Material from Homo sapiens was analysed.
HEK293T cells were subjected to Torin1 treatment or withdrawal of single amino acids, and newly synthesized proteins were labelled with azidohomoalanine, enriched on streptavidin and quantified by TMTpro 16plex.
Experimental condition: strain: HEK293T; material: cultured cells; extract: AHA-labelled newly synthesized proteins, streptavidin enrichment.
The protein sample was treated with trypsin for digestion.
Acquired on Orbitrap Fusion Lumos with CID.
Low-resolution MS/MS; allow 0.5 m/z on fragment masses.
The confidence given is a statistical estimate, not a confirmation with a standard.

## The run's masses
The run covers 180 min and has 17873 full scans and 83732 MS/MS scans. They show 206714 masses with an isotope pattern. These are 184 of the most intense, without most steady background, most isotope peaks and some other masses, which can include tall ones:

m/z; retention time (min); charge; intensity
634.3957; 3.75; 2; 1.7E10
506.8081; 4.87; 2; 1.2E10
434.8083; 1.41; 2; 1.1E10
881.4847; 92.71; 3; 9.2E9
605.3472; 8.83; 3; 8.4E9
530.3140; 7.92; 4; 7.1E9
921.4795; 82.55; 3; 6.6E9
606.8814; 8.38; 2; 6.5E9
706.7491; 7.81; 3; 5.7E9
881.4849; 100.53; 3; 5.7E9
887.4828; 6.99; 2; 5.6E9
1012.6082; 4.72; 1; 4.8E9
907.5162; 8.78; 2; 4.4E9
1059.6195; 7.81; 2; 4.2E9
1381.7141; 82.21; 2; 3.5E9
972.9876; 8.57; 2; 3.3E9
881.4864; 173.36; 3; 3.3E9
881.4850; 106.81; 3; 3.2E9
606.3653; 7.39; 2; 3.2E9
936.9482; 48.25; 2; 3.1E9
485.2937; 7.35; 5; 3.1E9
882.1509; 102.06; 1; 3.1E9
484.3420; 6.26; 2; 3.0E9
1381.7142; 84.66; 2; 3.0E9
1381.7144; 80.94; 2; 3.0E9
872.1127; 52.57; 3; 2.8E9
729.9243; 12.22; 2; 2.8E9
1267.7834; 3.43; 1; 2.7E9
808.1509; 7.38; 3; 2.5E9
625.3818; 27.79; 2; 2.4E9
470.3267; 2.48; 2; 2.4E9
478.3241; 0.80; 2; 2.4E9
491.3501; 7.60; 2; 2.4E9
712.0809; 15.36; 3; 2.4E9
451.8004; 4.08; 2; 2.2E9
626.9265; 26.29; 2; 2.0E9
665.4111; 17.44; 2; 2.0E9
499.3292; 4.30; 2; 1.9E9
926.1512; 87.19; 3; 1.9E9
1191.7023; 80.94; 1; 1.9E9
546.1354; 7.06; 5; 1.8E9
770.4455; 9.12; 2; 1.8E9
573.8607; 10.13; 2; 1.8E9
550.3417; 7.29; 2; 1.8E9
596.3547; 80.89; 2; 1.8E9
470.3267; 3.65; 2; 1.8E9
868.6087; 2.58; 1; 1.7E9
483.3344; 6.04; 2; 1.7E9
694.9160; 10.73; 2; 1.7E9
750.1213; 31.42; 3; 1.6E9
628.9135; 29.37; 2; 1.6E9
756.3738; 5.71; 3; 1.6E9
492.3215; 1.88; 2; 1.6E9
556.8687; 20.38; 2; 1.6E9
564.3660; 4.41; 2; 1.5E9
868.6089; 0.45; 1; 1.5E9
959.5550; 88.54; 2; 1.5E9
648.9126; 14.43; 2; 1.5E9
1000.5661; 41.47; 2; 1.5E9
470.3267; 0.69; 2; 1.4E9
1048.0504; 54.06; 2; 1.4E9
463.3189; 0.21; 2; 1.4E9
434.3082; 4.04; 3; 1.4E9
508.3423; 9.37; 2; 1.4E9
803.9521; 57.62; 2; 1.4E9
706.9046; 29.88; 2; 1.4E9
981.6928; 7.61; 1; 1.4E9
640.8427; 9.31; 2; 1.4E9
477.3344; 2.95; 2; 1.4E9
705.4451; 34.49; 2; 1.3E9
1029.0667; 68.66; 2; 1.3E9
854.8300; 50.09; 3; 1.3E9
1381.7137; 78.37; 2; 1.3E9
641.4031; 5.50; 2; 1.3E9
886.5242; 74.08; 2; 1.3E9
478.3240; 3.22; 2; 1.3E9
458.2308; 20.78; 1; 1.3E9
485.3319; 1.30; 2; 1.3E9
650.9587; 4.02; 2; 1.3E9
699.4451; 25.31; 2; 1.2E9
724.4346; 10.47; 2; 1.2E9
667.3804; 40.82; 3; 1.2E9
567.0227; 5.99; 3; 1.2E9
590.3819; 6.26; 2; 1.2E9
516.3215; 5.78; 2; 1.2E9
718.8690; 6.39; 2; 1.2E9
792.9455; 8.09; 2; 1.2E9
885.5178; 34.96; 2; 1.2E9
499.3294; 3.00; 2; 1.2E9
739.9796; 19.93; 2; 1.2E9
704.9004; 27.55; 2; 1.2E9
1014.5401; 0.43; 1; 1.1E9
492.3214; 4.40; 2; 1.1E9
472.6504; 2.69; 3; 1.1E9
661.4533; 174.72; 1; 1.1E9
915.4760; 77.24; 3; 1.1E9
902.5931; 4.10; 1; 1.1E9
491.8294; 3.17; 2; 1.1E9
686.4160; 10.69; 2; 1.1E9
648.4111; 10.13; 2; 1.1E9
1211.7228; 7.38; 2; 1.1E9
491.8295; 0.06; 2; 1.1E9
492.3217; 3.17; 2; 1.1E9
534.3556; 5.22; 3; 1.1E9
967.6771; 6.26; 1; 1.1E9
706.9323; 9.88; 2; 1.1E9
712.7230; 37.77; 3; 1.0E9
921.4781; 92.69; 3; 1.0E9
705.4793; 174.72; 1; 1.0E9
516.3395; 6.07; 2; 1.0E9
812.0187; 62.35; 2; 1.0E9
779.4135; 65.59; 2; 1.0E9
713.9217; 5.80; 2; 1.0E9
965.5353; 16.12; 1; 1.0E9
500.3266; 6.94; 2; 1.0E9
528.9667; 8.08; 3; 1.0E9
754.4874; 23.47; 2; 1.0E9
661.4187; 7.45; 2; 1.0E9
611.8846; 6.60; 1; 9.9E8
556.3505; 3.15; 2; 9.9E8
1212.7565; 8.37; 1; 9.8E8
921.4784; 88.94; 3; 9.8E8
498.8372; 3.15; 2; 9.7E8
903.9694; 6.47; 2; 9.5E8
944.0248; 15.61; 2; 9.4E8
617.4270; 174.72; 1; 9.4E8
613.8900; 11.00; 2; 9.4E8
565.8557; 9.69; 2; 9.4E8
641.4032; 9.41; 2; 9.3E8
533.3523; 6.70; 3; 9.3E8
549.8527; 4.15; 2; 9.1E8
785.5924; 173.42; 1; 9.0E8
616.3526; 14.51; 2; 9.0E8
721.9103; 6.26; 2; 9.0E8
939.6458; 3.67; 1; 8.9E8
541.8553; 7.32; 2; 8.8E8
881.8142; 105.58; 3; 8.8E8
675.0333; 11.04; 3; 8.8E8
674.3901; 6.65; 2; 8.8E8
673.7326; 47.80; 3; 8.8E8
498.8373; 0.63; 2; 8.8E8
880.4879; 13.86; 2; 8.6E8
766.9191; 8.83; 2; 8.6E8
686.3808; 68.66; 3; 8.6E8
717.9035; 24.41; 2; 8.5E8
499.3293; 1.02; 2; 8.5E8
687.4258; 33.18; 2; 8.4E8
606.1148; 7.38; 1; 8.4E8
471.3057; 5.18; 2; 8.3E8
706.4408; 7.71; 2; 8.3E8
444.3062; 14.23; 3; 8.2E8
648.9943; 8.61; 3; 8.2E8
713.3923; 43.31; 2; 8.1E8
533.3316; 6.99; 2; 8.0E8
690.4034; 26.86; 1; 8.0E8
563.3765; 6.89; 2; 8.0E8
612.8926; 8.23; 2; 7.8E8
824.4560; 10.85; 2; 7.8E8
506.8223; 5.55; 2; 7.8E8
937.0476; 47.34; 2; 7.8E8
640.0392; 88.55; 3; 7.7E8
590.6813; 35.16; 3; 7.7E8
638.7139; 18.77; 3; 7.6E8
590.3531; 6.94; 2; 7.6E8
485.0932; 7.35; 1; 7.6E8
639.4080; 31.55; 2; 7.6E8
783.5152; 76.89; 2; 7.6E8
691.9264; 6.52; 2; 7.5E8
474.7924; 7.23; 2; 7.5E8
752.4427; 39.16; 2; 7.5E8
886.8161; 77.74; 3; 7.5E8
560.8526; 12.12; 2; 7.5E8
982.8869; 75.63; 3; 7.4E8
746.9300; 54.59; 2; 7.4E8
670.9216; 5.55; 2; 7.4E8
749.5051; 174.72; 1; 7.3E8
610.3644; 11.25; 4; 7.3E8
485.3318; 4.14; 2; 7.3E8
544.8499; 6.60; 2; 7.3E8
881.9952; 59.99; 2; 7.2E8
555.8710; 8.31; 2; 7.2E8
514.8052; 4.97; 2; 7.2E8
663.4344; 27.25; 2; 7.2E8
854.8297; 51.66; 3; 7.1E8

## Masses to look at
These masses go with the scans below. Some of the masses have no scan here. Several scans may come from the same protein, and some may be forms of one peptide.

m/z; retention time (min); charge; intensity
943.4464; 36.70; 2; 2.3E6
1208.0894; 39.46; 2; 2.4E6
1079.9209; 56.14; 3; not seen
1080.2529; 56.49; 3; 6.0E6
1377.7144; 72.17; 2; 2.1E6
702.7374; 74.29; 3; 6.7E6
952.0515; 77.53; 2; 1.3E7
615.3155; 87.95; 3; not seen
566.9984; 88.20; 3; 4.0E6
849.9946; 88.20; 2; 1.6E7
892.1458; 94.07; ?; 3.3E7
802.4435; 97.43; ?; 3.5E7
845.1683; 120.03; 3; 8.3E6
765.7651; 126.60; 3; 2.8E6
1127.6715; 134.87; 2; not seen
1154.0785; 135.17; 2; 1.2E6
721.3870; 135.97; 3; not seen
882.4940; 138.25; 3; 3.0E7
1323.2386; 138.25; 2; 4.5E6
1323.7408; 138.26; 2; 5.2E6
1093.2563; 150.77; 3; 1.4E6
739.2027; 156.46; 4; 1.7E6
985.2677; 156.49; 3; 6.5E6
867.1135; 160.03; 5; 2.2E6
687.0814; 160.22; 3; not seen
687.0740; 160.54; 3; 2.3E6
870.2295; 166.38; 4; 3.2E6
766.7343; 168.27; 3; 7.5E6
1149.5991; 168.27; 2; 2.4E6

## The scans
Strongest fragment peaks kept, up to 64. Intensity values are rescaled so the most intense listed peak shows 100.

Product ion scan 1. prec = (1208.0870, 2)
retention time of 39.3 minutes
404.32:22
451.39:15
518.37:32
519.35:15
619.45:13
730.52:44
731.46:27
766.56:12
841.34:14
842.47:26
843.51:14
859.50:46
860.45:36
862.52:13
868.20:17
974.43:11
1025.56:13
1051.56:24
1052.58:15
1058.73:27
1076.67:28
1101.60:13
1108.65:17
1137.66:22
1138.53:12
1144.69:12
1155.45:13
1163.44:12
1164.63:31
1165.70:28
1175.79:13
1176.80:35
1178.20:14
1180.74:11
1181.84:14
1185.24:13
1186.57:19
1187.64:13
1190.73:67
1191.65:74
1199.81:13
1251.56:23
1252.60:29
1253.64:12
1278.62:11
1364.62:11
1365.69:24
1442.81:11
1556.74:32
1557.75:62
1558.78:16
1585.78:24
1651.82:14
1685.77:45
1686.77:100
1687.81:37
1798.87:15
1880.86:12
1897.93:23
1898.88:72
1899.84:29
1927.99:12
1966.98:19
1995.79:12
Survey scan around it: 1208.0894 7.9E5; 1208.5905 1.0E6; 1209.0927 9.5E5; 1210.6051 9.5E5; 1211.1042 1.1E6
Best candidate: [TMTpro]-VNPDTGYINYDQLEENAR
P(correct): 0.99
Peak assignments:
* 404.32 = b(1)
* 518.37 = b(2)
* 519.35 = b(2) M+1
* 730.52 = b(4)
* 841.34 = y(7)-H2O
* 842.47 = y(7)-NH3
* 843.51 = y(7)-NH3 M+1
* 859.50 = y(7)
* 974.43 = y(8)
* 1051.56 = b(7)
* 1052.58 = b(7) M+1
* 1137.66 = y(9)
* 1138.53 = y(9) M+1
* 1164.63 = b(8)
* 1165.70 = b(8) M+1
* 1251.56 = y(10)
* 1278.62 = b(9)
* 1364.62 = y(11)
* 1556.74 = b(11)
* 1685.77 = y(14)
* 1880.86 = y(16)-NH3
* 1897.93 = y(16)

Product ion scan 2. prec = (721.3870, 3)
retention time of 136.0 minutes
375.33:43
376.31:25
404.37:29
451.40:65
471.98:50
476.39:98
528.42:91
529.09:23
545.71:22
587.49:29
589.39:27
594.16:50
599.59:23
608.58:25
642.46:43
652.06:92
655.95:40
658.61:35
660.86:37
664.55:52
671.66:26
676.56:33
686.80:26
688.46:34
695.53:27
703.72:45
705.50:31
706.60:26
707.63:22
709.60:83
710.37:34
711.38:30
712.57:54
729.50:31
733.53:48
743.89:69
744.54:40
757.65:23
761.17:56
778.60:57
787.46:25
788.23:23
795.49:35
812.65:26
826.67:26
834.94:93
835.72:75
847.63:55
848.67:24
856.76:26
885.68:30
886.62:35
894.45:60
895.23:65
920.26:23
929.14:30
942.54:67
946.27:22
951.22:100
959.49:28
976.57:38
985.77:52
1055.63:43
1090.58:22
Best candidate: [TMTpro]-YIVDFLMENGSITSIR
P(correct): 0.99
Peak assignments:
* 375.33 = y(3)
* 476.39 = y(4)
* 589.39 = y(5)
* 658.61 = b(8)^2+
* 676.56 = y(6)
* 733.53 = y(7)
* 743.89 = b(10)^2+
* 787.46 = b(11)^2+
* 795.49 = b(4)
* 847.63 = y(8)
* 848.67 = y(8) M+1
* 894.45 = b(13)^2+
* 929.14 = b(14)-H2O^2+
* 942.54 = b(5)
* 976.57 = y(9)
* 1055.63 = b(6)
* 1090.58 = y(10)-NH3

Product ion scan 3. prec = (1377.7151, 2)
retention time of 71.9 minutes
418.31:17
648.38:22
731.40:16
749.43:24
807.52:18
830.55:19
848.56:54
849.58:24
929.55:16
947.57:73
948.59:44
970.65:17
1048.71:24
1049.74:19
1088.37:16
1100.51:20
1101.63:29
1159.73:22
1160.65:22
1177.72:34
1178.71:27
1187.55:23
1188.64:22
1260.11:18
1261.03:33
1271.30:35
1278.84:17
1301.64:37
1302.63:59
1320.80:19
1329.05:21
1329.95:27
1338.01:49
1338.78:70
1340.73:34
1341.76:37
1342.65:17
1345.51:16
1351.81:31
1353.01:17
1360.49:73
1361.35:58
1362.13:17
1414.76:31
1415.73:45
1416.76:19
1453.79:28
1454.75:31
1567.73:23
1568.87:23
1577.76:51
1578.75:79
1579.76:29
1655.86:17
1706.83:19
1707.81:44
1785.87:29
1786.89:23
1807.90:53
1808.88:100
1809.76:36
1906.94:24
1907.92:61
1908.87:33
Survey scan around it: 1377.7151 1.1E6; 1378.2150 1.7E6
Best candidate: [TMTpro]-LTETVVTEYLNSGNANEAVNGVR
P(correct): 0.99
Peak assignments:
* 418.31 = b(1)
* 648.38 = b(3)
* 731.40 = b(4)-H2O
* 749.43 = b(4)
* 830.55 = b(5)-H2O
* 848.56 = b(5)
* 849.58 = b(5) M+1
* 929.55 = y(9) or b(6)-H2O
* 947.57 = b(6)
* 948.59 = b(6) M+1
* 1048.71 = b(7)
* 1049.74 = b(7) M+1
* 1100.51 = y(11)
* 1159.73 = b(8)-H2O
* 1177.72 = b(8)
* 1178.71 = b(8) M+1
* 1187.55 = y(12)
* 1301.64 = y(13)
* 1340.73 = b(9)
* 1414.76 = y(14)
* 1453.79 = b(10)
* 1454.75 = b(10) M+1
* 1577.76 = y(15)
* 1706.83 = y(16)
* 1807.90 = y(17)
* 1906.94 = y(18)

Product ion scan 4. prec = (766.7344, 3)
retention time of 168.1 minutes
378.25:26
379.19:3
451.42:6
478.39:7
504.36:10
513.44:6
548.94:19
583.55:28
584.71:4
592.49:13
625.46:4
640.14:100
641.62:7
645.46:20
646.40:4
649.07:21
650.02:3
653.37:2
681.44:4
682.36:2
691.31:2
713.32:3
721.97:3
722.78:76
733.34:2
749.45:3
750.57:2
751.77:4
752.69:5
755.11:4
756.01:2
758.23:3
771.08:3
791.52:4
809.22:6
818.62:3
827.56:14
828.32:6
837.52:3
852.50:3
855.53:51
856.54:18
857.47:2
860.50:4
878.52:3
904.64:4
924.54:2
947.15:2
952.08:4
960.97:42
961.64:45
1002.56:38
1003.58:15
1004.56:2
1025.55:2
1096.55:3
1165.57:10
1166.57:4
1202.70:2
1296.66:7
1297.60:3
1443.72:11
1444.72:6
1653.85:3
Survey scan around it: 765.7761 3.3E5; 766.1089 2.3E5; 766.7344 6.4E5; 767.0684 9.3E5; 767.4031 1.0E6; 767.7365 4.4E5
Best candidate: [TMTpro]-EEVESFASLFPLPGLPDF
P(correct): 0.99
Peak assignments:
* 378.25 = y(3)
* 379.19 = y(3) M+1
* 548.94 = b(7)^2+
* 592.49 = b(8)^2+
* 640.14 = b(9)-H2O^2+
* 645.46 = y(6)
* 646.40 = y(6) M+1
* 649.07 = b(9)^2+
* 722.78 = b(10)^2+
* 771.08 = b(11)^2+
* 791.52 = b(4)
* 818.62 = b(12)-H2O^2+
* 827.56 = b(12)^2+
* 837.52 = y(8)-H2O
* 855.53 = y(8)
* 856.54 = y(8) M+1
* 860.50 = b(5)-H2O
* 878.52 = b(5)
* 904.64 = b(14)^2+
* 952.08 = b(15)-H2O^2+
* 960.97 = b(15)^2+
* 1002.56 = y(9)
* 1003.58 = y(9) M+1
* 1025.55 = b(6)
* 1096.55 = b(7)
* 1165.57 = b(8)-H2O
* 1166.57 = b(8)-H2O M+1
* 1202.70 = y(11)
* 1296.66 = b(9)
* 1297.60 = b(9) M+1
* 1443.72 = b(10)
* 1444.72 = b(10) M+1
* 1653.85 = b(12)

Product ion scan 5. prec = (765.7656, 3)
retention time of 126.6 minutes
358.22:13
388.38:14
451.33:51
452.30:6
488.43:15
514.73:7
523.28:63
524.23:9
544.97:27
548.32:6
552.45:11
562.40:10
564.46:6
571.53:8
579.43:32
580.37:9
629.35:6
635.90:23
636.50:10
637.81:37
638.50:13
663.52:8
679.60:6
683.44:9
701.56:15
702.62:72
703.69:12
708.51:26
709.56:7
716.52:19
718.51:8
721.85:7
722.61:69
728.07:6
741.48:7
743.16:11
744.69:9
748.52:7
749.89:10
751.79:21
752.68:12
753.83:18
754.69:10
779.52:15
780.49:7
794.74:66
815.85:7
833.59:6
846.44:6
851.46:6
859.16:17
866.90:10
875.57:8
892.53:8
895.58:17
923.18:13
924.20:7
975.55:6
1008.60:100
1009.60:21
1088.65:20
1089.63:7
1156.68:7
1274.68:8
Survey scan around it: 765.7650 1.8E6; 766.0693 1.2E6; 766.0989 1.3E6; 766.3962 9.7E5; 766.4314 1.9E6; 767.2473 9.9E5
Best candidate: [TMTpro]-SLAAAQELWELAEQK[TMTpro]
P(correct): 0.99
Peak assignments:
* 451.33 = y(1)
* 452.30 = y(1) M+1
* 488.43 = b(7)^2+
* 544.97 = b(8)^2+
* 562.40 = y(2)-NH3
* 579.43 = y(2)
* 580.37 = y(2) M+1
* 637.81 = b(9)^2+
* 702.62 = b(10)^2+
* 708.51 = y(3)
* 709.56 = y(3) M+1
* 716.52 = y(9)-H2O^2+
* 718.51 = b(5)
* 779.52 = y(4)
* 794.74 = b(12)^2+
* 846.44 = b(6)
* 851.46 = y(12)-H2O^2+
* 859.16 = b(13)^2+
* 875.57 = y(5)-NH3
* 892.53 = y(5)
* 923.18 = b(14)^2+
* 975.55 = b(7)
* 1088.65 = b(8)
* 1089.63 = b(8) M+1
* 1274.68 = b(9)

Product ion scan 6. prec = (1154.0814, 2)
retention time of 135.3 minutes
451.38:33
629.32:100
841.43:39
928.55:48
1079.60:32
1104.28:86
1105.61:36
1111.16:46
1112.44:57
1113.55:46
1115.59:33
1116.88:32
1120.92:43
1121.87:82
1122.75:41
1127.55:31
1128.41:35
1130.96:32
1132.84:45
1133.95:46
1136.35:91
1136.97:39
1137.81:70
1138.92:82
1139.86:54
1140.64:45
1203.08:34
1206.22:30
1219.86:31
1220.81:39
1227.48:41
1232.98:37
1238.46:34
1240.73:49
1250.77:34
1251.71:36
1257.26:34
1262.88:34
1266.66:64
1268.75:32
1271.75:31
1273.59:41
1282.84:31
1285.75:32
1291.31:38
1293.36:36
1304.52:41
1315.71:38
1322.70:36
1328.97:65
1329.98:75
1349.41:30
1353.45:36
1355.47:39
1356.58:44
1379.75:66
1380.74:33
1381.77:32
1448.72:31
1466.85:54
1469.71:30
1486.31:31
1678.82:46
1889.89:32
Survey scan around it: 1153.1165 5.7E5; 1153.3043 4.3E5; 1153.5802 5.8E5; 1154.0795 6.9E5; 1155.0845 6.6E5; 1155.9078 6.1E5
Best candidate: [TMTpro]-LWSNFWGALSPDGYYAR
P(correct): 0.99
Peak assignments:
* 629.32 = y(5)
* 841.43 = y(7)
* 928.55 = y(8)
* 1112.44 = y(10)
* 1113.55 = y(10) M+1
* 1266.66 = b(8)
* 1355.47 = y(12)
* 1379.75 = b(9)
* 1380.74 = b(9) M+1
* 1466.85 = b(10)
* 1678.82 = b(12)
* 1889.89 = y(16)

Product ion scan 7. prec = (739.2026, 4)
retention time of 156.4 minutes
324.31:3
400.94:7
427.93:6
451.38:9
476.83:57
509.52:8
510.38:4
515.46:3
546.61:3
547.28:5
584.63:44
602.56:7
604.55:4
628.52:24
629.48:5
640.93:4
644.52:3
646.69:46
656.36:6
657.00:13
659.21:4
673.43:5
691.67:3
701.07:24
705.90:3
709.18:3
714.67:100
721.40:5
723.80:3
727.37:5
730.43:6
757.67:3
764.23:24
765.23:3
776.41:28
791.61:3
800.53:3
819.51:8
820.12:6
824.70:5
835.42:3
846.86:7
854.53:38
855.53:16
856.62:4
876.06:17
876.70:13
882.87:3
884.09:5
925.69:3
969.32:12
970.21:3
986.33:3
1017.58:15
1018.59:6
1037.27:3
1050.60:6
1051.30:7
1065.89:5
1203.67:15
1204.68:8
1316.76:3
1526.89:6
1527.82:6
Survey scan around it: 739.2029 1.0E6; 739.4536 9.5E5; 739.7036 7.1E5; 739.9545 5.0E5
Best candidate: [TMTpro]-PLLPVGNK[TMTpro]PLIWYPLNLLER
P(correct): 0.99
Peak assignments:
* 427.93 = y(7)^2+
* 509.52 = y(8)^2+
* 515.46 = b(2)
* 602.56 = y(9)^2+
* 628.52 = b(3)
* 629.48 = b(3) M+1
* 644.52 = y(5)
* 714.67 = b(8)^2+
* 764.23 = y(12)^2+
* 776.41 = y(17)^3+
* 819.51 = b(10)^2+
* 824.70 = b(5)
* 854.53 = y(7)
* 855.53 = y(7) M+1
* 876.06 = b(11)^2+
* 969.32 = b(12)^2+
* 1017.58 = y(8)
* 1018.59 = y(8) M+1
* 1037.27 = y(14)^2+
* 1050.60 = b(13)^2+
* 1065.89 = y(15)^2+
* 1203.67 = y(9)
* 1204.68 = y(9) M+1
* 1316.76 = y(10)
* 1526.89 = y(12)
* 1527.82 = y(12) M+1

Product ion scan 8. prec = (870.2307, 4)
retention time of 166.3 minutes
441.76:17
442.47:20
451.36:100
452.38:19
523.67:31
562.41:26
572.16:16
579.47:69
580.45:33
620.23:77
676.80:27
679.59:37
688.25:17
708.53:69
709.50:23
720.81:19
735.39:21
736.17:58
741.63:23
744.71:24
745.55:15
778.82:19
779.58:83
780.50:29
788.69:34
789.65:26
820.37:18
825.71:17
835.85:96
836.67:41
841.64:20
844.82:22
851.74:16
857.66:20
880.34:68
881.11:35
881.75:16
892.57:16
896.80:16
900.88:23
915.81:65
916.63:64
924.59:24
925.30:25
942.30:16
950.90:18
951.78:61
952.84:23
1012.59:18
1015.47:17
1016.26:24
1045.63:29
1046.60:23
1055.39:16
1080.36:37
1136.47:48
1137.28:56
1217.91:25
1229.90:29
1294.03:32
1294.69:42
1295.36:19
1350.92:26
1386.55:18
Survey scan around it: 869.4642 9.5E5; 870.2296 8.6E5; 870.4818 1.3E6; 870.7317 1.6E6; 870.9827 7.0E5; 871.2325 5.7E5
Relative to scan 5, the neutral mass is about 1182.62 Da heavier. Shared peaks include that scan's y(1), y(2), y(3), y(4) and y(5). Moved by the same mass, divided by the ion's charge: scan 5's b(8)^2+ to 1136.47 (b(18)^2+ here), b(10)^2+ to 1294.03 (b(20)^2+ here).
Best candidate: [TMTpro]-HVLVEYPMTLSLAAAQELWELAEQK[TMTpro]
P(correct): 0.99
Peak assignments:
* 441.76 = b(5)^2+
* 451.36 = y(1)
* 452.38 = y(1) M+1
* 523.67 = b(6)^2+
* 562.41 = y(2)-NH3
* 572.16 = b(7)^2+
* 579.47 = y(2)
* 580.45 = y(2) M+1
* 708.53 = y(3)
* 709.50 = y(3) M+1
* 744.71 = b(10)^2+
* 779.58 = y(4)
* 780.50 = y(4) M+1
* 844.82 = b(12)^2+
* 880.34 = b(13)^2+
* 892.57 = y(5)
* 915.81 = b(14)^2+
* 942.30 = b(15)-H2O^2+
* 1015.47 = b(16)^2+
* 1045.63 = b(6)
* 1046.60 = b(6) M+1
* 1136.47 = b(18)^2+
* 1294.03 = b(20)^2+

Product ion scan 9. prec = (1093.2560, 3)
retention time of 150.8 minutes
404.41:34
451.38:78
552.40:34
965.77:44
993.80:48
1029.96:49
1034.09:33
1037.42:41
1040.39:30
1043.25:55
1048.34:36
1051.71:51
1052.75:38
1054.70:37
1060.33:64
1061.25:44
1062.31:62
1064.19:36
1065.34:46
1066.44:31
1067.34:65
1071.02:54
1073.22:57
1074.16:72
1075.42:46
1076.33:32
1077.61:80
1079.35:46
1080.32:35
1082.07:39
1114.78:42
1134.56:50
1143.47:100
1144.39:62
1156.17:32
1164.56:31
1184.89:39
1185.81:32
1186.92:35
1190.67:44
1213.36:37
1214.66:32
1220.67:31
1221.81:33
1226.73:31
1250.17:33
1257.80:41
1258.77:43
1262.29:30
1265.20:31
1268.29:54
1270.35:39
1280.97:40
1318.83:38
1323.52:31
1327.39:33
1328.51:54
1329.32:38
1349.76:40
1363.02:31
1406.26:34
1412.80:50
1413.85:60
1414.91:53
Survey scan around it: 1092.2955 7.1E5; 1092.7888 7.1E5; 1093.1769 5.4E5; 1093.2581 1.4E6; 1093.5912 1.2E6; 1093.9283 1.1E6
Best candidate: [TMTpro]-VPGGAELSVAAGVAEGQMENILQEATK[TMTpro]
P(correct): 0.90
Peak assignments:
* 404.41 = b(1)
* 451.38 = y(1)
* 552.40 = y(2)
* 993.80 = y(6)
* 1029.96 = b(19)^2+
* 1114.78 = b(9)
* 1143.47 = b(21)^2+
* 1220.67 = y(8)
* 1328.51 = b(24)^2+
* 1349.76 = y(9)
* 1412.80 = b(13)

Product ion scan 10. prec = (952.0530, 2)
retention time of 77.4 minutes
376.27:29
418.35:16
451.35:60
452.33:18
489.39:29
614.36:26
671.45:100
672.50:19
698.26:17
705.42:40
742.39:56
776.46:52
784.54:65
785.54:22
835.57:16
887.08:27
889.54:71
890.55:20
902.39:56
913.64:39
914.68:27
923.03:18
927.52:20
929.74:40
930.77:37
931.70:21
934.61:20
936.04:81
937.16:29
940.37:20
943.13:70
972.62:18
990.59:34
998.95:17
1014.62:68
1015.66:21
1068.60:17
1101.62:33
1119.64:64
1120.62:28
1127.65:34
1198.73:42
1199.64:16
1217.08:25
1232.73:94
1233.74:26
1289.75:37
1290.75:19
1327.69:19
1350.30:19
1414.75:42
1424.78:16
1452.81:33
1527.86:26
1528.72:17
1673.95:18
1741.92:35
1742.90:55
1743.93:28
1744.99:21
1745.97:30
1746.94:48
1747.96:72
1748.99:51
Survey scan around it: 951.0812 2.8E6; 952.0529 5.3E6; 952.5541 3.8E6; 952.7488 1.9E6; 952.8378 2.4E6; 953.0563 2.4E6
Best candidate: [TMTpro]-ALSEALTELGYK[TMTpro]
P(correct): 0.99
Peak assignments:
* 376.27 = b(1)
* 451.35 = y(1)
* 452.33 = y(1) M+1
* 489.39 = b(2)
* 614.36 = y(2)
* 671.45 = y(3)
* 672.50 = y(3) M+1
* 705.42 = b(4)
* 776.46 = b(5)
* 784.54 = y(4)
* 785.54 = y(4) M+1
* 889.54 = b(6)
* 890.55 = b(6) M+1
* 913.64 = y(5)
* 914.68 = y(5) M+1
* 943.13 = prec-H2O^2+
* 972.62 = b(7)-H2O
* 990.59 = b(7)
* 1014.62 = y(6)
* 1015.66 = y(6) M+1
* 1101.62 = b(8)-H2O
* 1119.64 = b(8)
* 1120.62 = b(8) M+1
* 1127.65 = y(7)
* 1198.73 = y(8)
* 1199.64 = y(8) M+1
* 1232.73 = b(9)
* 1233.74 = b(9) M+1
* 1289.75 = b(10)
* 1290.75 = b(10) M+1
* 1327.69 = y(9)
* 1414.75 = y(10)
* 1424.78 = a(11)
* 1452.81 = b(11)
* 1527.86 = y(11)
* 1528.72 = y(11) M+1

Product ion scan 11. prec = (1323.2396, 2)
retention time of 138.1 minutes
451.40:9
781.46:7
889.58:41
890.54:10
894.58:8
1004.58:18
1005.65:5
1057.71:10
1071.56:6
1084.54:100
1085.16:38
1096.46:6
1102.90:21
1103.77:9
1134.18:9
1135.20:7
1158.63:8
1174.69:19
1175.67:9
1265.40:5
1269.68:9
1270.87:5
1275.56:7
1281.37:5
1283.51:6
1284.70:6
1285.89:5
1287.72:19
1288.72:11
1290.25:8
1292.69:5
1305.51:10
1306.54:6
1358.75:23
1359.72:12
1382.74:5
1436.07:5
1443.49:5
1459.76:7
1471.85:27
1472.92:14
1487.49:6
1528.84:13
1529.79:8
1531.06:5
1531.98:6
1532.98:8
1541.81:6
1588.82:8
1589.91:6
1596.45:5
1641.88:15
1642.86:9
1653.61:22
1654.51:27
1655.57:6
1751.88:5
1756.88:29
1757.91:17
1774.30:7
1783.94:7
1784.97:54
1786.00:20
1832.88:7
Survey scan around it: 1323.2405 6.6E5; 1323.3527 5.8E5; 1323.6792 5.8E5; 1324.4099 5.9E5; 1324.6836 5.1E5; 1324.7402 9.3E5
Best candidate: [TMTpro]-LAYELYTEALGIDPNNIK[TMTpro]
P(correct): 0.99
Peak assignments:
* 451.40 = y(1)
* 781.46 = b(4)
* 889.58 = y(5)
* 890.54 = y(5) M+1
* 894.58 = b(5)
* 1004.58 = y(6)
* 1005.65 = y(6) M+1
* 1057.71 = b(6)
* 1158.63 = b(7)
* 1174.69 = y(8)
* 1175.67 = y(8) M+1
* 1269.68 = b(8)-H2O
* 1270.87 = b(8)-H2O M+1
* 1287.72 = b(8) or y(9)
* 1358.75 = b(9) or y(10)
* 1471.85 = b(10)
* 1472.92 = b(10) M+1
* 1528.84 = b(11)
* 1529.79 = b(11) M+1
* 1588.82 = y(12)
* 1589.91 = y(12) M+1
* 1641.88 = b(12)
* 1642.86 = b(12) M+1
* 1751.88 = y(13)
* 1756.88 = b(13)
* 1757.91 = b(13) M+1

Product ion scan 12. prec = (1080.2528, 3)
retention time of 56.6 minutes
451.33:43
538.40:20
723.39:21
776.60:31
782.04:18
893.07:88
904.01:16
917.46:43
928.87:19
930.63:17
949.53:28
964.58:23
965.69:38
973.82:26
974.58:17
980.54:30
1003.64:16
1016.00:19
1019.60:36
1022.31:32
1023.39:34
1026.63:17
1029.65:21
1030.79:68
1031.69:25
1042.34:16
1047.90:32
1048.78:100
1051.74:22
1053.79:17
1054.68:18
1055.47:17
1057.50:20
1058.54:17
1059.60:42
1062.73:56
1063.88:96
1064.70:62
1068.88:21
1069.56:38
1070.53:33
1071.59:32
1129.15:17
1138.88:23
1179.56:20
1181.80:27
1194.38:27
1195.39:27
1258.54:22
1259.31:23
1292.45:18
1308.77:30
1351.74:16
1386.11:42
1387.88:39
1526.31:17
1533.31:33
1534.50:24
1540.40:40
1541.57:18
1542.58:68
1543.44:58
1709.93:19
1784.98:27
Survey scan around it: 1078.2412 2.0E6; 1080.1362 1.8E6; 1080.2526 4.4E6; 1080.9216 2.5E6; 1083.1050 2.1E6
Best candidate: [TMTpro]-SQGLSQLYHNQSQ[Deamidated]GLLSQLQGQSK[TMTpro]
P(correct): 0.25
Lower-ranked matches: [TMTpro]-SQGLSQLYHN[Deamidated]QSQGLLSQLQGQSK[TMTpro], 0.20; [TMTpro]-SQGLSQLYHNQ[Deamidated]SQGLLSQLQGQSK[TMTpro], 0.20; [TMTpro]-SQGLSQ[Deamidated]LYHNQSQGLLSQLQGQSK[TMTpro], 0.05
Positional isomers that this scan does not fully resolve.
Peak assignments (best match):
* 451.33 = y(1)
* 538.40 = y(2)
* 723.39 = y(4)
* 904.01 = y(14)^2+
* 917.46 = b(14)^2+
* 964.58 = y(6)
* 973.82 = b(15)^2+
* 1029.65 = y(16)^2+
* 1030.79 = b(16)^2+
* 1129.15 = b(18)-H2O^2+
* 1179.56 = y(8)
* 1181.80 = b(8)
* 1258.54 = b(20)^2+

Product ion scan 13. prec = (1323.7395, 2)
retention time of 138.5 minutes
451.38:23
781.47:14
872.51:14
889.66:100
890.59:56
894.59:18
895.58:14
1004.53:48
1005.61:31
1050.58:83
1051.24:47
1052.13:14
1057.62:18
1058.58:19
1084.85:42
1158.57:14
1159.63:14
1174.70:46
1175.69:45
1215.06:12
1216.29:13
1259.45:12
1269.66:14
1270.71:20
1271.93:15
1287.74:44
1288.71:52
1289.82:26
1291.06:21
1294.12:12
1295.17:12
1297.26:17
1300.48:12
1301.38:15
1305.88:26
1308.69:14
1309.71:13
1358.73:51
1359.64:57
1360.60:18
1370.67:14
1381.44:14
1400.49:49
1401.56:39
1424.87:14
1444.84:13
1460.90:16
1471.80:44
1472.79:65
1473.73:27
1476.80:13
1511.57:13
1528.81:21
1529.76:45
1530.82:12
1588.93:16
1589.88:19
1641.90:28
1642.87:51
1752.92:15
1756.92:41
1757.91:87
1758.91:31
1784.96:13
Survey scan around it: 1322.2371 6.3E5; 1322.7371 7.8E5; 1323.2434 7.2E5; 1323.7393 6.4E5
Relative to scan 11, the neutral mass is about 1.00 Da heavier. Shared peaks include scan 11's b(5), b(6), b(7), b(10), b(11), b(12), b(13) and y(1).
Best candidate: [TMTpro]-LAYELYTEALGIDPN[Deamidated]NIK[TMTpro]
P(correct): 0.55
Lower-ranked matches: [TMTpro]-LAYELYTEALGIDPNN[Deamidated]IK[TMTpro], 0.30
Peak assignments (best match):
* 451.38 = y(1)
* 781.47 = b(4)
* 872.51 = y(5)-H2O
* 894.59 = b(5)
* 1057.62 = b(6)
* 1158.57 = b(7)
* 1175.69 = y(8)
* 1269.66 = b(8)-H2O
* 1270.71 = y(9)-H2O
* 1287.74 = b(8)
* 1288.71 = y(9)
* 1289.82 = y(9) M+1
* 1358.73 = b(9)
* 1359.64 = y(10)
* 1360.60 = y(10) M+1
* 1471.80 = b(10)
* 1528.81 = b(11)
* 1589.88 = y(12)
* 1641.90 = b(12)
* 1752.92 = y(13)
* 1756.92 = b(13)

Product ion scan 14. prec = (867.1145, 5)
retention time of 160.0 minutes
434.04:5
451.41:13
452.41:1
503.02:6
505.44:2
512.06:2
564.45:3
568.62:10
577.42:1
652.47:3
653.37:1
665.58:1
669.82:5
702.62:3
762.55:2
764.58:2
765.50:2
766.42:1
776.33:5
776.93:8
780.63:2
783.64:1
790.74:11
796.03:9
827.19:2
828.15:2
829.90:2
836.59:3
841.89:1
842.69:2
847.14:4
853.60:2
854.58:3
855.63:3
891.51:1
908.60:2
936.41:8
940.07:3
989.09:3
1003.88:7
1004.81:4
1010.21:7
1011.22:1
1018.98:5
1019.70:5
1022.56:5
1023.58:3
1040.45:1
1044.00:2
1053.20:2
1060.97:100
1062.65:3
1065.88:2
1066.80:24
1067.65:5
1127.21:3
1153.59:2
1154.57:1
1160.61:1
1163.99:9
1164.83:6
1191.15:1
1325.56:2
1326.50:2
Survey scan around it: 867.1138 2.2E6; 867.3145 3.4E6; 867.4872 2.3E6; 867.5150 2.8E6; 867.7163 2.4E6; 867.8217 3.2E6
Best candidate: [TMTpro]-MTDLTSSIPK[TMTpro]PLLPVGNK[TMTpro]PLIWYPLNLLER
P(correct): 0.90
Peak assignments:
* 652.47 = b(3)
* 653.37 = b(3) M+1
* 765.50 = b(4)
* 766.42 = b(4) M+1
* 836.59 = y(7)-H2O
* 854.58 = y(7)
* 1022.56 = b(7)-H2O
* 1023.58 = b(7)-H2O M+1
* 1163.99 = y(17)^2+

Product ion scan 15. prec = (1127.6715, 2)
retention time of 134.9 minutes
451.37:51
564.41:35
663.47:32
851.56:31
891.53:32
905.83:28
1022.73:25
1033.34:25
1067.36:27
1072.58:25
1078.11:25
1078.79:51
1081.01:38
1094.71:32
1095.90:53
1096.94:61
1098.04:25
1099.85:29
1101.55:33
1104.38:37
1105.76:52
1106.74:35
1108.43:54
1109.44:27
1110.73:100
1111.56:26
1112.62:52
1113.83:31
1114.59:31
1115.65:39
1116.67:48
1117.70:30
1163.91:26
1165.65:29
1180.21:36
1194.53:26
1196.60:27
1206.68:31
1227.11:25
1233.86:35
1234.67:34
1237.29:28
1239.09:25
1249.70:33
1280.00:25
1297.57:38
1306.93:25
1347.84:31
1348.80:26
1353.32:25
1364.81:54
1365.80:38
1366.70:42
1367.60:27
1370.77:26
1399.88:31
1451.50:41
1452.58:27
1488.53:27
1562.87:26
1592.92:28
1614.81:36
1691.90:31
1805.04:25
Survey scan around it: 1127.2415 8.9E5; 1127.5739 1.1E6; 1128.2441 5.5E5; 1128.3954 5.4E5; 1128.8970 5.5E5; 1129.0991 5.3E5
Best candidate: [TMTpro]-IFQTLNGAVDEVVLK[TMTpro]
P(correct): 0.90
Peak assignments:
* 451.37 = y(1)
* 564.41 = y(2)
* 663.47 = y(3)
* 891.53 = y(5)
* 1078.79 = b(7)
* 1105.76 = y(7)
* 1106.74 = y(7) M+1
* 1233.86 = y(9)
* 1234.67 = y(9) M+1
* 1347.84 = y(10)
* 1348.80 = y(10) M+1

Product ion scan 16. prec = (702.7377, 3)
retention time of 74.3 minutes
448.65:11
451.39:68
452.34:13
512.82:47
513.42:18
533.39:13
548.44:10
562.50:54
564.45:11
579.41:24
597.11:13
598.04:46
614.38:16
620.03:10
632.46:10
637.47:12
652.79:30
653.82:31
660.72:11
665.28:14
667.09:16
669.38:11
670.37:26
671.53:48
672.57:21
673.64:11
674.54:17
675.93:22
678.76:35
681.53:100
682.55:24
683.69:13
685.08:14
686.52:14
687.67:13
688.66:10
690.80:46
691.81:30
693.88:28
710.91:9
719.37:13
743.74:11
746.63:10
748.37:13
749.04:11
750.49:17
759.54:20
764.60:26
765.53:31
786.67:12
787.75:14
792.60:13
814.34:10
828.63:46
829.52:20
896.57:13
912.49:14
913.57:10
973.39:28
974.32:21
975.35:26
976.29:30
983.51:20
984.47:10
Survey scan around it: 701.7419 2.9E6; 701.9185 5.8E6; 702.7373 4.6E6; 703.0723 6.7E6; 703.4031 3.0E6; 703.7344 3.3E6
Best candidate: [TMTpro]-LDILHQVAM[Oxidation]WQK[TMTpro]
P(correct): 0.99
Peak assignments:
* 451.39 = y(1)
* 452.34 = y(1) M+1
* 512.82 = b(6)^2+
* 533.39 = b(2)
* 562.50 = b(7)^2+
* 579.41 = y(2)
* 598.04 = b(8)^2+
* 671.53 = b(9)^2+
* 674.54 = y(8)^2+
* 759.54 = b(4)
* 764.60 = b(10)^2+
* 765.53 = y(3)
* 787.75 = y(10)^2+
* 828.63 = b(11)^2+
* 896.57 = b(5)
* 912.49 = y(4)
* 913.57 = y(4) M+1
* 983.51 = y(5)
* 984.47 = y(5) M+1

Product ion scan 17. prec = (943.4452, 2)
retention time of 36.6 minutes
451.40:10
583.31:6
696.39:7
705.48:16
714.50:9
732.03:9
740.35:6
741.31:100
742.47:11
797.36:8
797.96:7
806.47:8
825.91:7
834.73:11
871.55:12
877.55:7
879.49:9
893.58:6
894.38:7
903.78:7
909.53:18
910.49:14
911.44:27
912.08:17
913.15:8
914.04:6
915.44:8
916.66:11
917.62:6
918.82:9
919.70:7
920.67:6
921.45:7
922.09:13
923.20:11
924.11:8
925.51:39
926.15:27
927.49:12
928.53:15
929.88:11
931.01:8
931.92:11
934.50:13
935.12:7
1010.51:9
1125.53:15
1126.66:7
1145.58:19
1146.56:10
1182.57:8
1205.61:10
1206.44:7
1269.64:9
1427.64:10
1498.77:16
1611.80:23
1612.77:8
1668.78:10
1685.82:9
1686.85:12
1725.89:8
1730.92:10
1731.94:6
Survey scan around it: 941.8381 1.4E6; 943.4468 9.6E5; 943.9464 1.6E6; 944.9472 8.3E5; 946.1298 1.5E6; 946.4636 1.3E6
Best candidate: none found

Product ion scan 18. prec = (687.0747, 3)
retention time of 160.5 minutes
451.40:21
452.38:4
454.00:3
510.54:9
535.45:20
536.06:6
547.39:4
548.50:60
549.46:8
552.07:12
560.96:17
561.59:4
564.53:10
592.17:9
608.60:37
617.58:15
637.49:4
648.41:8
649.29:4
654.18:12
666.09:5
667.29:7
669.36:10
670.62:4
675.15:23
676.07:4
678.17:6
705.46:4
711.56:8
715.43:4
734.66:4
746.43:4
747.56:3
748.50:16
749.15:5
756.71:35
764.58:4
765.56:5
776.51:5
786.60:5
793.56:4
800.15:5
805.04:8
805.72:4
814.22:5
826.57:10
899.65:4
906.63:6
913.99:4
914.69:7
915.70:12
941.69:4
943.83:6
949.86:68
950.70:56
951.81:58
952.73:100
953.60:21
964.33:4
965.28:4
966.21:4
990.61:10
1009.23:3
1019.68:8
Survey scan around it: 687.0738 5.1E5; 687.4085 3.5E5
Best candidate: [TMTpro]-FLDILLTLDYPK[TMTpro]
P(correct): 0.90
Peak assignments:
* 451.40 = y(1)
* 510.54 = b(6)^2+
* 547.39 = b(2)-H2O
* 548.50 = y(2)
* 549.46 = y(2) M+1
* 552.07 = b(7)-H2O^2+
* 560.96 = b(7)^2+
* 608.60 = b(8)-H2O^2+
* 617.58 = b(8)^2+
* 675.15 = b(9)^2+
* 711.56 = y(3)
* 756.71 = b(10)^2+
* 793.56 = b(4)
* 826.57 = y(4)
* 906.63 = b(5)
* 1019.68 = b(6)

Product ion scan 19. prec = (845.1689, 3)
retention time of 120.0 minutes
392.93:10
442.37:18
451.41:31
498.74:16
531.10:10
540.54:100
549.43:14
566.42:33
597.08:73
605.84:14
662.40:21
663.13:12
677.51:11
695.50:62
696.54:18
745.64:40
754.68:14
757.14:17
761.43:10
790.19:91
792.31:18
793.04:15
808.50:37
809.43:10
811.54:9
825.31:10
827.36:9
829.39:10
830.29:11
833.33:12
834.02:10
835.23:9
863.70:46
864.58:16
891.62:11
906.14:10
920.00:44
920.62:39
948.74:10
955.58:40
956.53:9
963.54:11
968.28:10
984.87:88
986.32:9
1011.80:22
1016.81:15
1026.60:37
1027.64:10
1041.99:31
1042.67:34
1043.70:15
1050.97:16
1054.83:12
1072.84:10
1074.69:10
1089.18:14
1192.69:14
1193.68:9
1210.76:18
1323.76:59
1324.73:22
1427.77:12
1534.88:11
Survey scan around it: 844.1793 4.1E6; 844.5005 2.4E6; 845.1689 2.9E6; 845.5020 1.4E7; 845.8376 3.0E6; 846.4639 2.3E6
Best candidate: [TMTpro]-HQTLVLTLPTVAFLEDK[TMTpro]
P(correct): 0.99
Peak assignments:
* 392.93 = b(4)^2+
* 442.37 = b(1) or b(5)^2+
* 451.41 = y(1)
* 549.43 = b(7)^2+ or y(2)-NH3
* 566.42 = y(2)
* 597.08 = b(8)-H2O^2+
* 605.84 = b(8)^2+
* 662.40 = y(9)^2+
* 677.51 = y(3)-H2O
* 695.50 = y(3)
* 696.54 = y(3) M+1
* 745.64 = b(11)-H2O^2+
* 754.68 = b(11)^2+
* 790.19 = b(12)^2+
* 808.50 = y(4)
* 809.43 = y(4) M+1
* 863.70 = b(13)^2+
* 920.00 = b(14)^2+
* 955.58 = y(5)
* 956.53 = y(5) M+1
* 984.87 = b(15)^2+
* 1026.60 = y(6)
* 1027.64 = y(6) M+1
* 1041.99 = b(16)^2+
* 1210.76 = b(8)
* 1323.76 = y(9)
* 1324.73 = y(9) M+1

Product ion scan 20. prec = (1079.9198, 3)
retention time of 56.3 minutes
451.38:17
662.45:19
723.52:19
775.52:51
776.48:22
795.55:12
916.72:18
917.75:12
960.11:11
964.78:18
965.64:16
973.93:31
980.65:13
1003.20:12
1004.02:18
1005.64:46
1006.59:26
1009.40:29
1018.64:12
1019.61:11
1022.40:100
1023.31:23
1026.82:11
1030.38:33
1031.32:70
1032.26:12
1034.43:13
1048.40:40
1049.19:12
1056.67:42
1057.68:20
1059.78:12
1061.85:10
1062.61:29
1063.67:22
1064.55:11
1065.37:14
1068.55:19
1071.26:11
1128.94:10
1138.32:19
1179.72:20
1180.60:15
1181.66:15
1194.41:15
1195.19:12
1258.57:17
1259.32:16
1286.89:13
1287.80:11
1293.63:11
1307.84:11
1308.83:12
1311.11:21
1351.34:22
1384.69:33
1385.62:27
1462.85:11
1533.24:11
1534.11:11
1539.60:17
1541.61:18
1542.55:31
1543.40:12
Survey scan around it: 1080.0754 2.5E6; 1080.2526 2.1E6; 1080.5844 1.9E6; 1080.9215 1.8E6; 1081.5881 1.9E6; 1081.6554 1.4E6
Best candidate: [TMTpro]-SQGLSQLYHNQSQGLLSQLQGQSK[TMTpro]
P(correct): 0.99
Peak assignments:
* 451.38 = y(1)
* 662.45 = a(4)
* 723.52 = y(4)
* 964.78 = b(15)-H2O^2+ or y(6)
* 973.93 = b(15)^2+
* 1018.64 = b(7)
* 1030.38 = b(16)^2+
* 1179.72 = y(8)
* 1180.60 = y(8) M+1
* 1194.41 = b(19)^2+
* 1258.57 = b(20)^2+
* 1286.89 = b(21)^2+
* 1462.85 = y(11)

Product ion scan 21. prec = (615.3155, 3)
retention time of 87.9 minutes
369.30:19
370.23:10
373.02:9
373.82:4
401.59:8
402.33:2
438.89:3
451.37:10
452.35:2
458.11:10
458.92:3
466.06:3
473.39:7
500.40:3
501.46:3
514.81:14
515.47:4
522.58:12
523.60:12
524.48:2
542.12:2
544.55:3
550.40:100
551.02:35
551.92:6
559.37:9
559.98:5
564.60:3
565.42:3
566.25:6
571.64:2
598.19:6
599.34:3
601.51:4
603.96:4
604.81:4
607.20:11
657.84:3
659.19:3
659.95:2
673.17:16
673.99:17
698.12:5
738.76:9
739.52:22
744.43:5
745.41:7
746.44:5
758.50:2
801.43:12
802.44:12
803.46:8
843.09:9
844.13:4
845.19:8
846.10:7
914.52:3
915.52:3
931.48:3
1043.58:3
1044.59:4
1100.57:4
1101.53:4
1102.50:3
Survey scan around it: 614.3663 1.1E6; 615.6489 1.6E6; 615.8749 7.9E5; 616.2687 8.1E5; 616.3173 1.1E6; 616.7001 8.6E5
Best candidate: [TMTpro]-SDFFLEGPFMPPR
P(correct): 0.90
Peak assignments:
* 369.30 = y(3)
* 373.02 = y(6)^2+
* 500.40 = y(4)
* 522.58 = y(9)^2+ or b(6)^2+
* 550.40 = b(7)^2+
* 673.17 = b(9)^2+
* 738.76 = b(10)^2+
* 744.43 = y(6)
* 801.43 = y(7) or b(4)
* 914.52 = b(5)
* 1100.57 = b(7)

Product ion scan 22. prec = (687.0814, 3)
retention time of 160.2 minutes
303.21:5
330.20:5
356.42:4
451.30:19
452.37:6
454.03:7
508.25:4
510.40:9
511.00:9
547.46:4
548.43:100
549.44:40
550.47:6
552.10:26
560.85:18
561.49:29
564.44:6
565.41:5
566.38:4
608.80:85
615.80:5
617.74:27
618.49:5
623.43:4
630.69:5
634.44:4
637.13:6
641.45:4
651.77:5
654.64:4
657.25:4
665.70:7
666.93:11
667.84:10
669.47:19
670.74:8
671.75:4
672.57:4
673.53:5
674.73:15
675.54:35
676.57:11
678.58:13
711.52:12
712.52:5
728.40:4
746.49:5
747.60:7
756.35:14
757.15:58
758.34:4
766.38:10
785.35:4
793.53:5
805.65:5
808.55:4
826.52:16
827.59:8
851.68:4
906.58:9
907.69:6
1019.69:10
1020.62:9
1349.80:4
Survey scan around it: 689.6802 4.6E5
The same precursor as scan 18 and at about the same time. Recurring here: that scan's b(6)^2+, b(7)^2+, b(8)^2+, b(10)^2+, y(1), y(2), y(3) and y(4).
Best candidate: [TMTpro]-FLDILLTLDYPK[TMTpro]
P(correct): 0.99
Peak assignments:
* 356.42 = y(3)^2+
* 451.30 = y(1)
* 452.37 = b(1)
* 510.40 = b(6)^2+
* 547.46 = b(2)-H2O
* 548.43 = y(2)
* 549.44 = y(2) M+1
* 552.10 = b(7)-H2O^2+
* 560.85 = b(7)^2+
* 565.41 = b(2)
* 608.80 = b(8)-H2O^2+
* 617.74 = b(8)^2+
* 711.52 = y(3)
* 712.52 = y(3) M+1
* 747.60 = b(10)-H2O^2+
* 756.35 = b(10)^2+
* 793.53 = b(4)
* 808.55 = y(4)-H2O
* 826.52 = y(4)
* 827.59 = y(4) M+1
* 906.58 = b(5)
* 907.69 = b(5) M+1
* 1019.69 = b(6)

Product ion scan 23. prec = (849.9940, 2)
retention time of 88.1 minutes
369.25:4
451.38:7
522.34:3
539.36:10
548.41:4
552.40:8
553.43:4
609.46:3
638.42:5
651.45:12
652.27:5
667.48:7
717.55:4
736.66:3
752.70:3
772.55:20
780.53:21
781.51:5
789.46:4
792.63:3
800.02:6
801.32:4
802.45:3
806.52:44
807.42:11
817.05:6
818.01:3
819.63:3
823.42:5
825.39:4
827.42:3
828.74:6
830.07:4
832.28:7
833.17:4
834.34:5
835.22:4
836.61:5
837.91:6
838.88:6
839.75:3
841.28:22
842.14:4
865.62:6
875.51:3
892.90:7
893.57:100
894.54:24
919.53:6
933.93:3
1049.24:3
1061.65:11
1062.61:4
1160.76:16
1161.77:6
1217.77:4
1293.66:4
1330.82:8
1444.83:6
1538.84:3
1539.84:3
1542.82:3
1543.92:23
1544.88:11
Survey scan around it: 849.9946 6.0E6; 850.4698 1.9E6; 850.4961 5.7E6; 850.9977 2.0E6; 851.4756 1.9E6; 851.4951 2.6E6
Best candidate: [TMTpro]-TFNLIPAVGLNVH
P(correct): 0.99
Peak assignments:
* 369.25 = y(3)
* 522.34 = y(5)-NH3
* 539.36 = y(5)
* 638.42 = y(6)
* 667.48 = b(3)
* 780.53 = b(4)
* 781.51 = b(4) M+1
* 789.46 = y(8)-NH3
* 806.52 = y(8)
* 807.42 = y(8) M+1
* 841.28 = prec-H2O^2+
* 865.62 = a(5)
* 875.51 = b(5)-H2O
* 893.57 = b(5)
* 894.54 = b(5) M+1
* 919.53 = y(9)
* 1061.65 = b(7)
* 1062.61 = b(7) M+1
* 1160.76 = b(8)
* 1161.77 = b(8) M+1
* 1217.77 = b(9)
* 1330.82 = b(10)
* 1444.83 = b(11)
* 1543.92 = b(12)
* 1544.88 = b(12) M+1

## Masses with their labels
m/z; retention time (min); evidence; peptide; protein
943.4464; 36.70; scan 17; unknown; -
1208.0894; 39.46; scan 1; [TMTpro]-VNPDTGYINYDQLEENAR; SHMT1
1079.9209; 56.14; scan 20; [TMTpro]-SQGLSQLYHNQSQGLLSQLQGQSK[TMTpro]; EIF4G2
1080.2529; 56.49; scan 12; [TMTpro]-SQGLSQLYHNQSQ[Deamidated]GLLSQLQGQSK[TMTpro] (only a guess); EIF4G2, if the peptide is right
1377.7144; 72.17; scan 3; [TMTpro]-LTETVVTEYLNSGNANEAVNGVR; EIF4G2
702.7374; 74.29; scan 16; [TMTpro]-LDILHQVAM[Oxidation]WQK[TMTpro]; MRPL4
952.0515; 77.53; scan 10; [TMTpro]-ALSEALTELGYK[TMTpro]; SHMT1
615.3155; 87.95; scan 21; [TMTpro]-SDFFLEGPFMPPR; EIF4G2
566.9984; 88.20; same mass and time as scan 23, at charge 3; [TMTpro]-TFNLIPAVGLNVH; MRPL4
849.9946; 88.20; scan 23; [TMTpro]-TFNLIPAVGLNVH; MRPL4
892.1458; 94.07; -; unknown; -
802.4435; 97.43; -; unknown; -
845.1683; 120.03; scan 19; [TMTpro]-HQTLVLTLPTVAFLEDK[TMTpro]; MRPL4
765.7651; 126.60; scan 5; [TMTpro]-SLAAAQELWELAEQK[TMTpro]; BLVRA
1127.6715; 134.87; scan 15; [TMTpro]-IFQTLNGAVDEVVLK[TMTpro]; PLOD2
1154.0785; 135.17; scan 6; [TMTpro]-LWSNFWGALSPDGYYAR; PLOD2
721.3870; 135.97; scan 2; [TMTpro]-YIVDFLMENGSITSIR; EIF2B3
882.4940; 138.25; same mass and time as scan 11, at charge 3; [TMTpro]-LAYELYTEALGIDPNNIK[TMTpro]; DNAJC7
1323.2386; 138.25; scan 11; [TMTpro]-LAYELYTEALGIDPNNIK[TMTpro]; DNAJC7
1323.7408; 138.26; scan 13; [TMTpro]-LAYELYTEALGIDPN[Deamidated]NIK[TMTpro] (uncertain); DNAJC7
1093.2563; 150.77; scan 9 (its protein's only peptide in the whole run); [TMTpro]-VPGGAELSVAAGVAEGQMENILQEATK[TMTpro]; MTMR3 (rests on one peptide)
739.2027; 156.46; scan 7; [TMTpro]-PLLPVGNK[TMTpro]PLIWYPLNLLER; EIF2B3
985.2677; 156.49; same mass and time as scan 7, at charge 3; [TMTpro]-PLLPVGNK[TMTpro]PLIWYPLNLLER; EIF2B3
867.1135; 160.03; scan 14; [TMTpro]-MTDLTSSIPK[TMTpro]PLLPVGNK[TMTpro]PLIWYPLNLLER; EIF2B3
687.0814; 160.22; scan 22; [TMTpro]-FLDILLTLDYPK[TMTpro]; PLOD2
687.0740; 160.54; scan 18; [TMTpro]-FLDILLTLDYPK[TMTpro]; PLOD2
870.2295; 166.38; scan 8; [TMTpro]-HVLVEYPMTLSLAAAQELWELAEQK[TMTpro]; BLVRA
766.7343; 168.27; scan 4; [TMTpro]-EEVESFASLFPLPGLPDF; SHMT1
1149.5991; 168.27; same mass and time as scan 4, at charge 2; [TMTpro]-EEVESFASLFPLPGLPDF; SHMT1

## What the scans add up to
- Scans 1, 4 and 10: 3 peptides of Serine hydroxymethyltransferase, cytosolic (SHMT1, P34896). These scans cover residues 174-191, 337-348 and 466-483 of its 483 residues.
- Scans 2, 7 and 14: 3 peptides of Translation initiation factor eIF2B subunit gamma (EIF2B3, Q9NR50). These scans cover residues 16-45 and 210-225 of its 452 residues.
- Scans 3, 20 and 21: 3 peptides of Eukaryotic translation initiation factor 4 gamma 2 (EIF4G2, P78344). These scans cover residues 348-360, 432-455 and 547-569 of its 907 residues. Scan 12 may belong here too.
- Scans 5 and 8: 2 peptides of Biliverdin reductase A (BLVRA, P53004). These scans cover residues 93-117 of its 296 residues.
- Scans 6, 15, 18 and 22: 3 peptides of Procollagen-lysine,2-oxoglutarate 5-dioxygenase 2 (PLOD2, O00469). These scans cover residues 218-232, 314-325 and 424-440 of its 737 residues.
- Scans 16, 19 and 23: 3 peptides of Large ribosomal subunit protein uL4m (MRPL4, Q9BYD3). These scans cover residues 93-104, 239-251 and 256-272 of its 311 residues.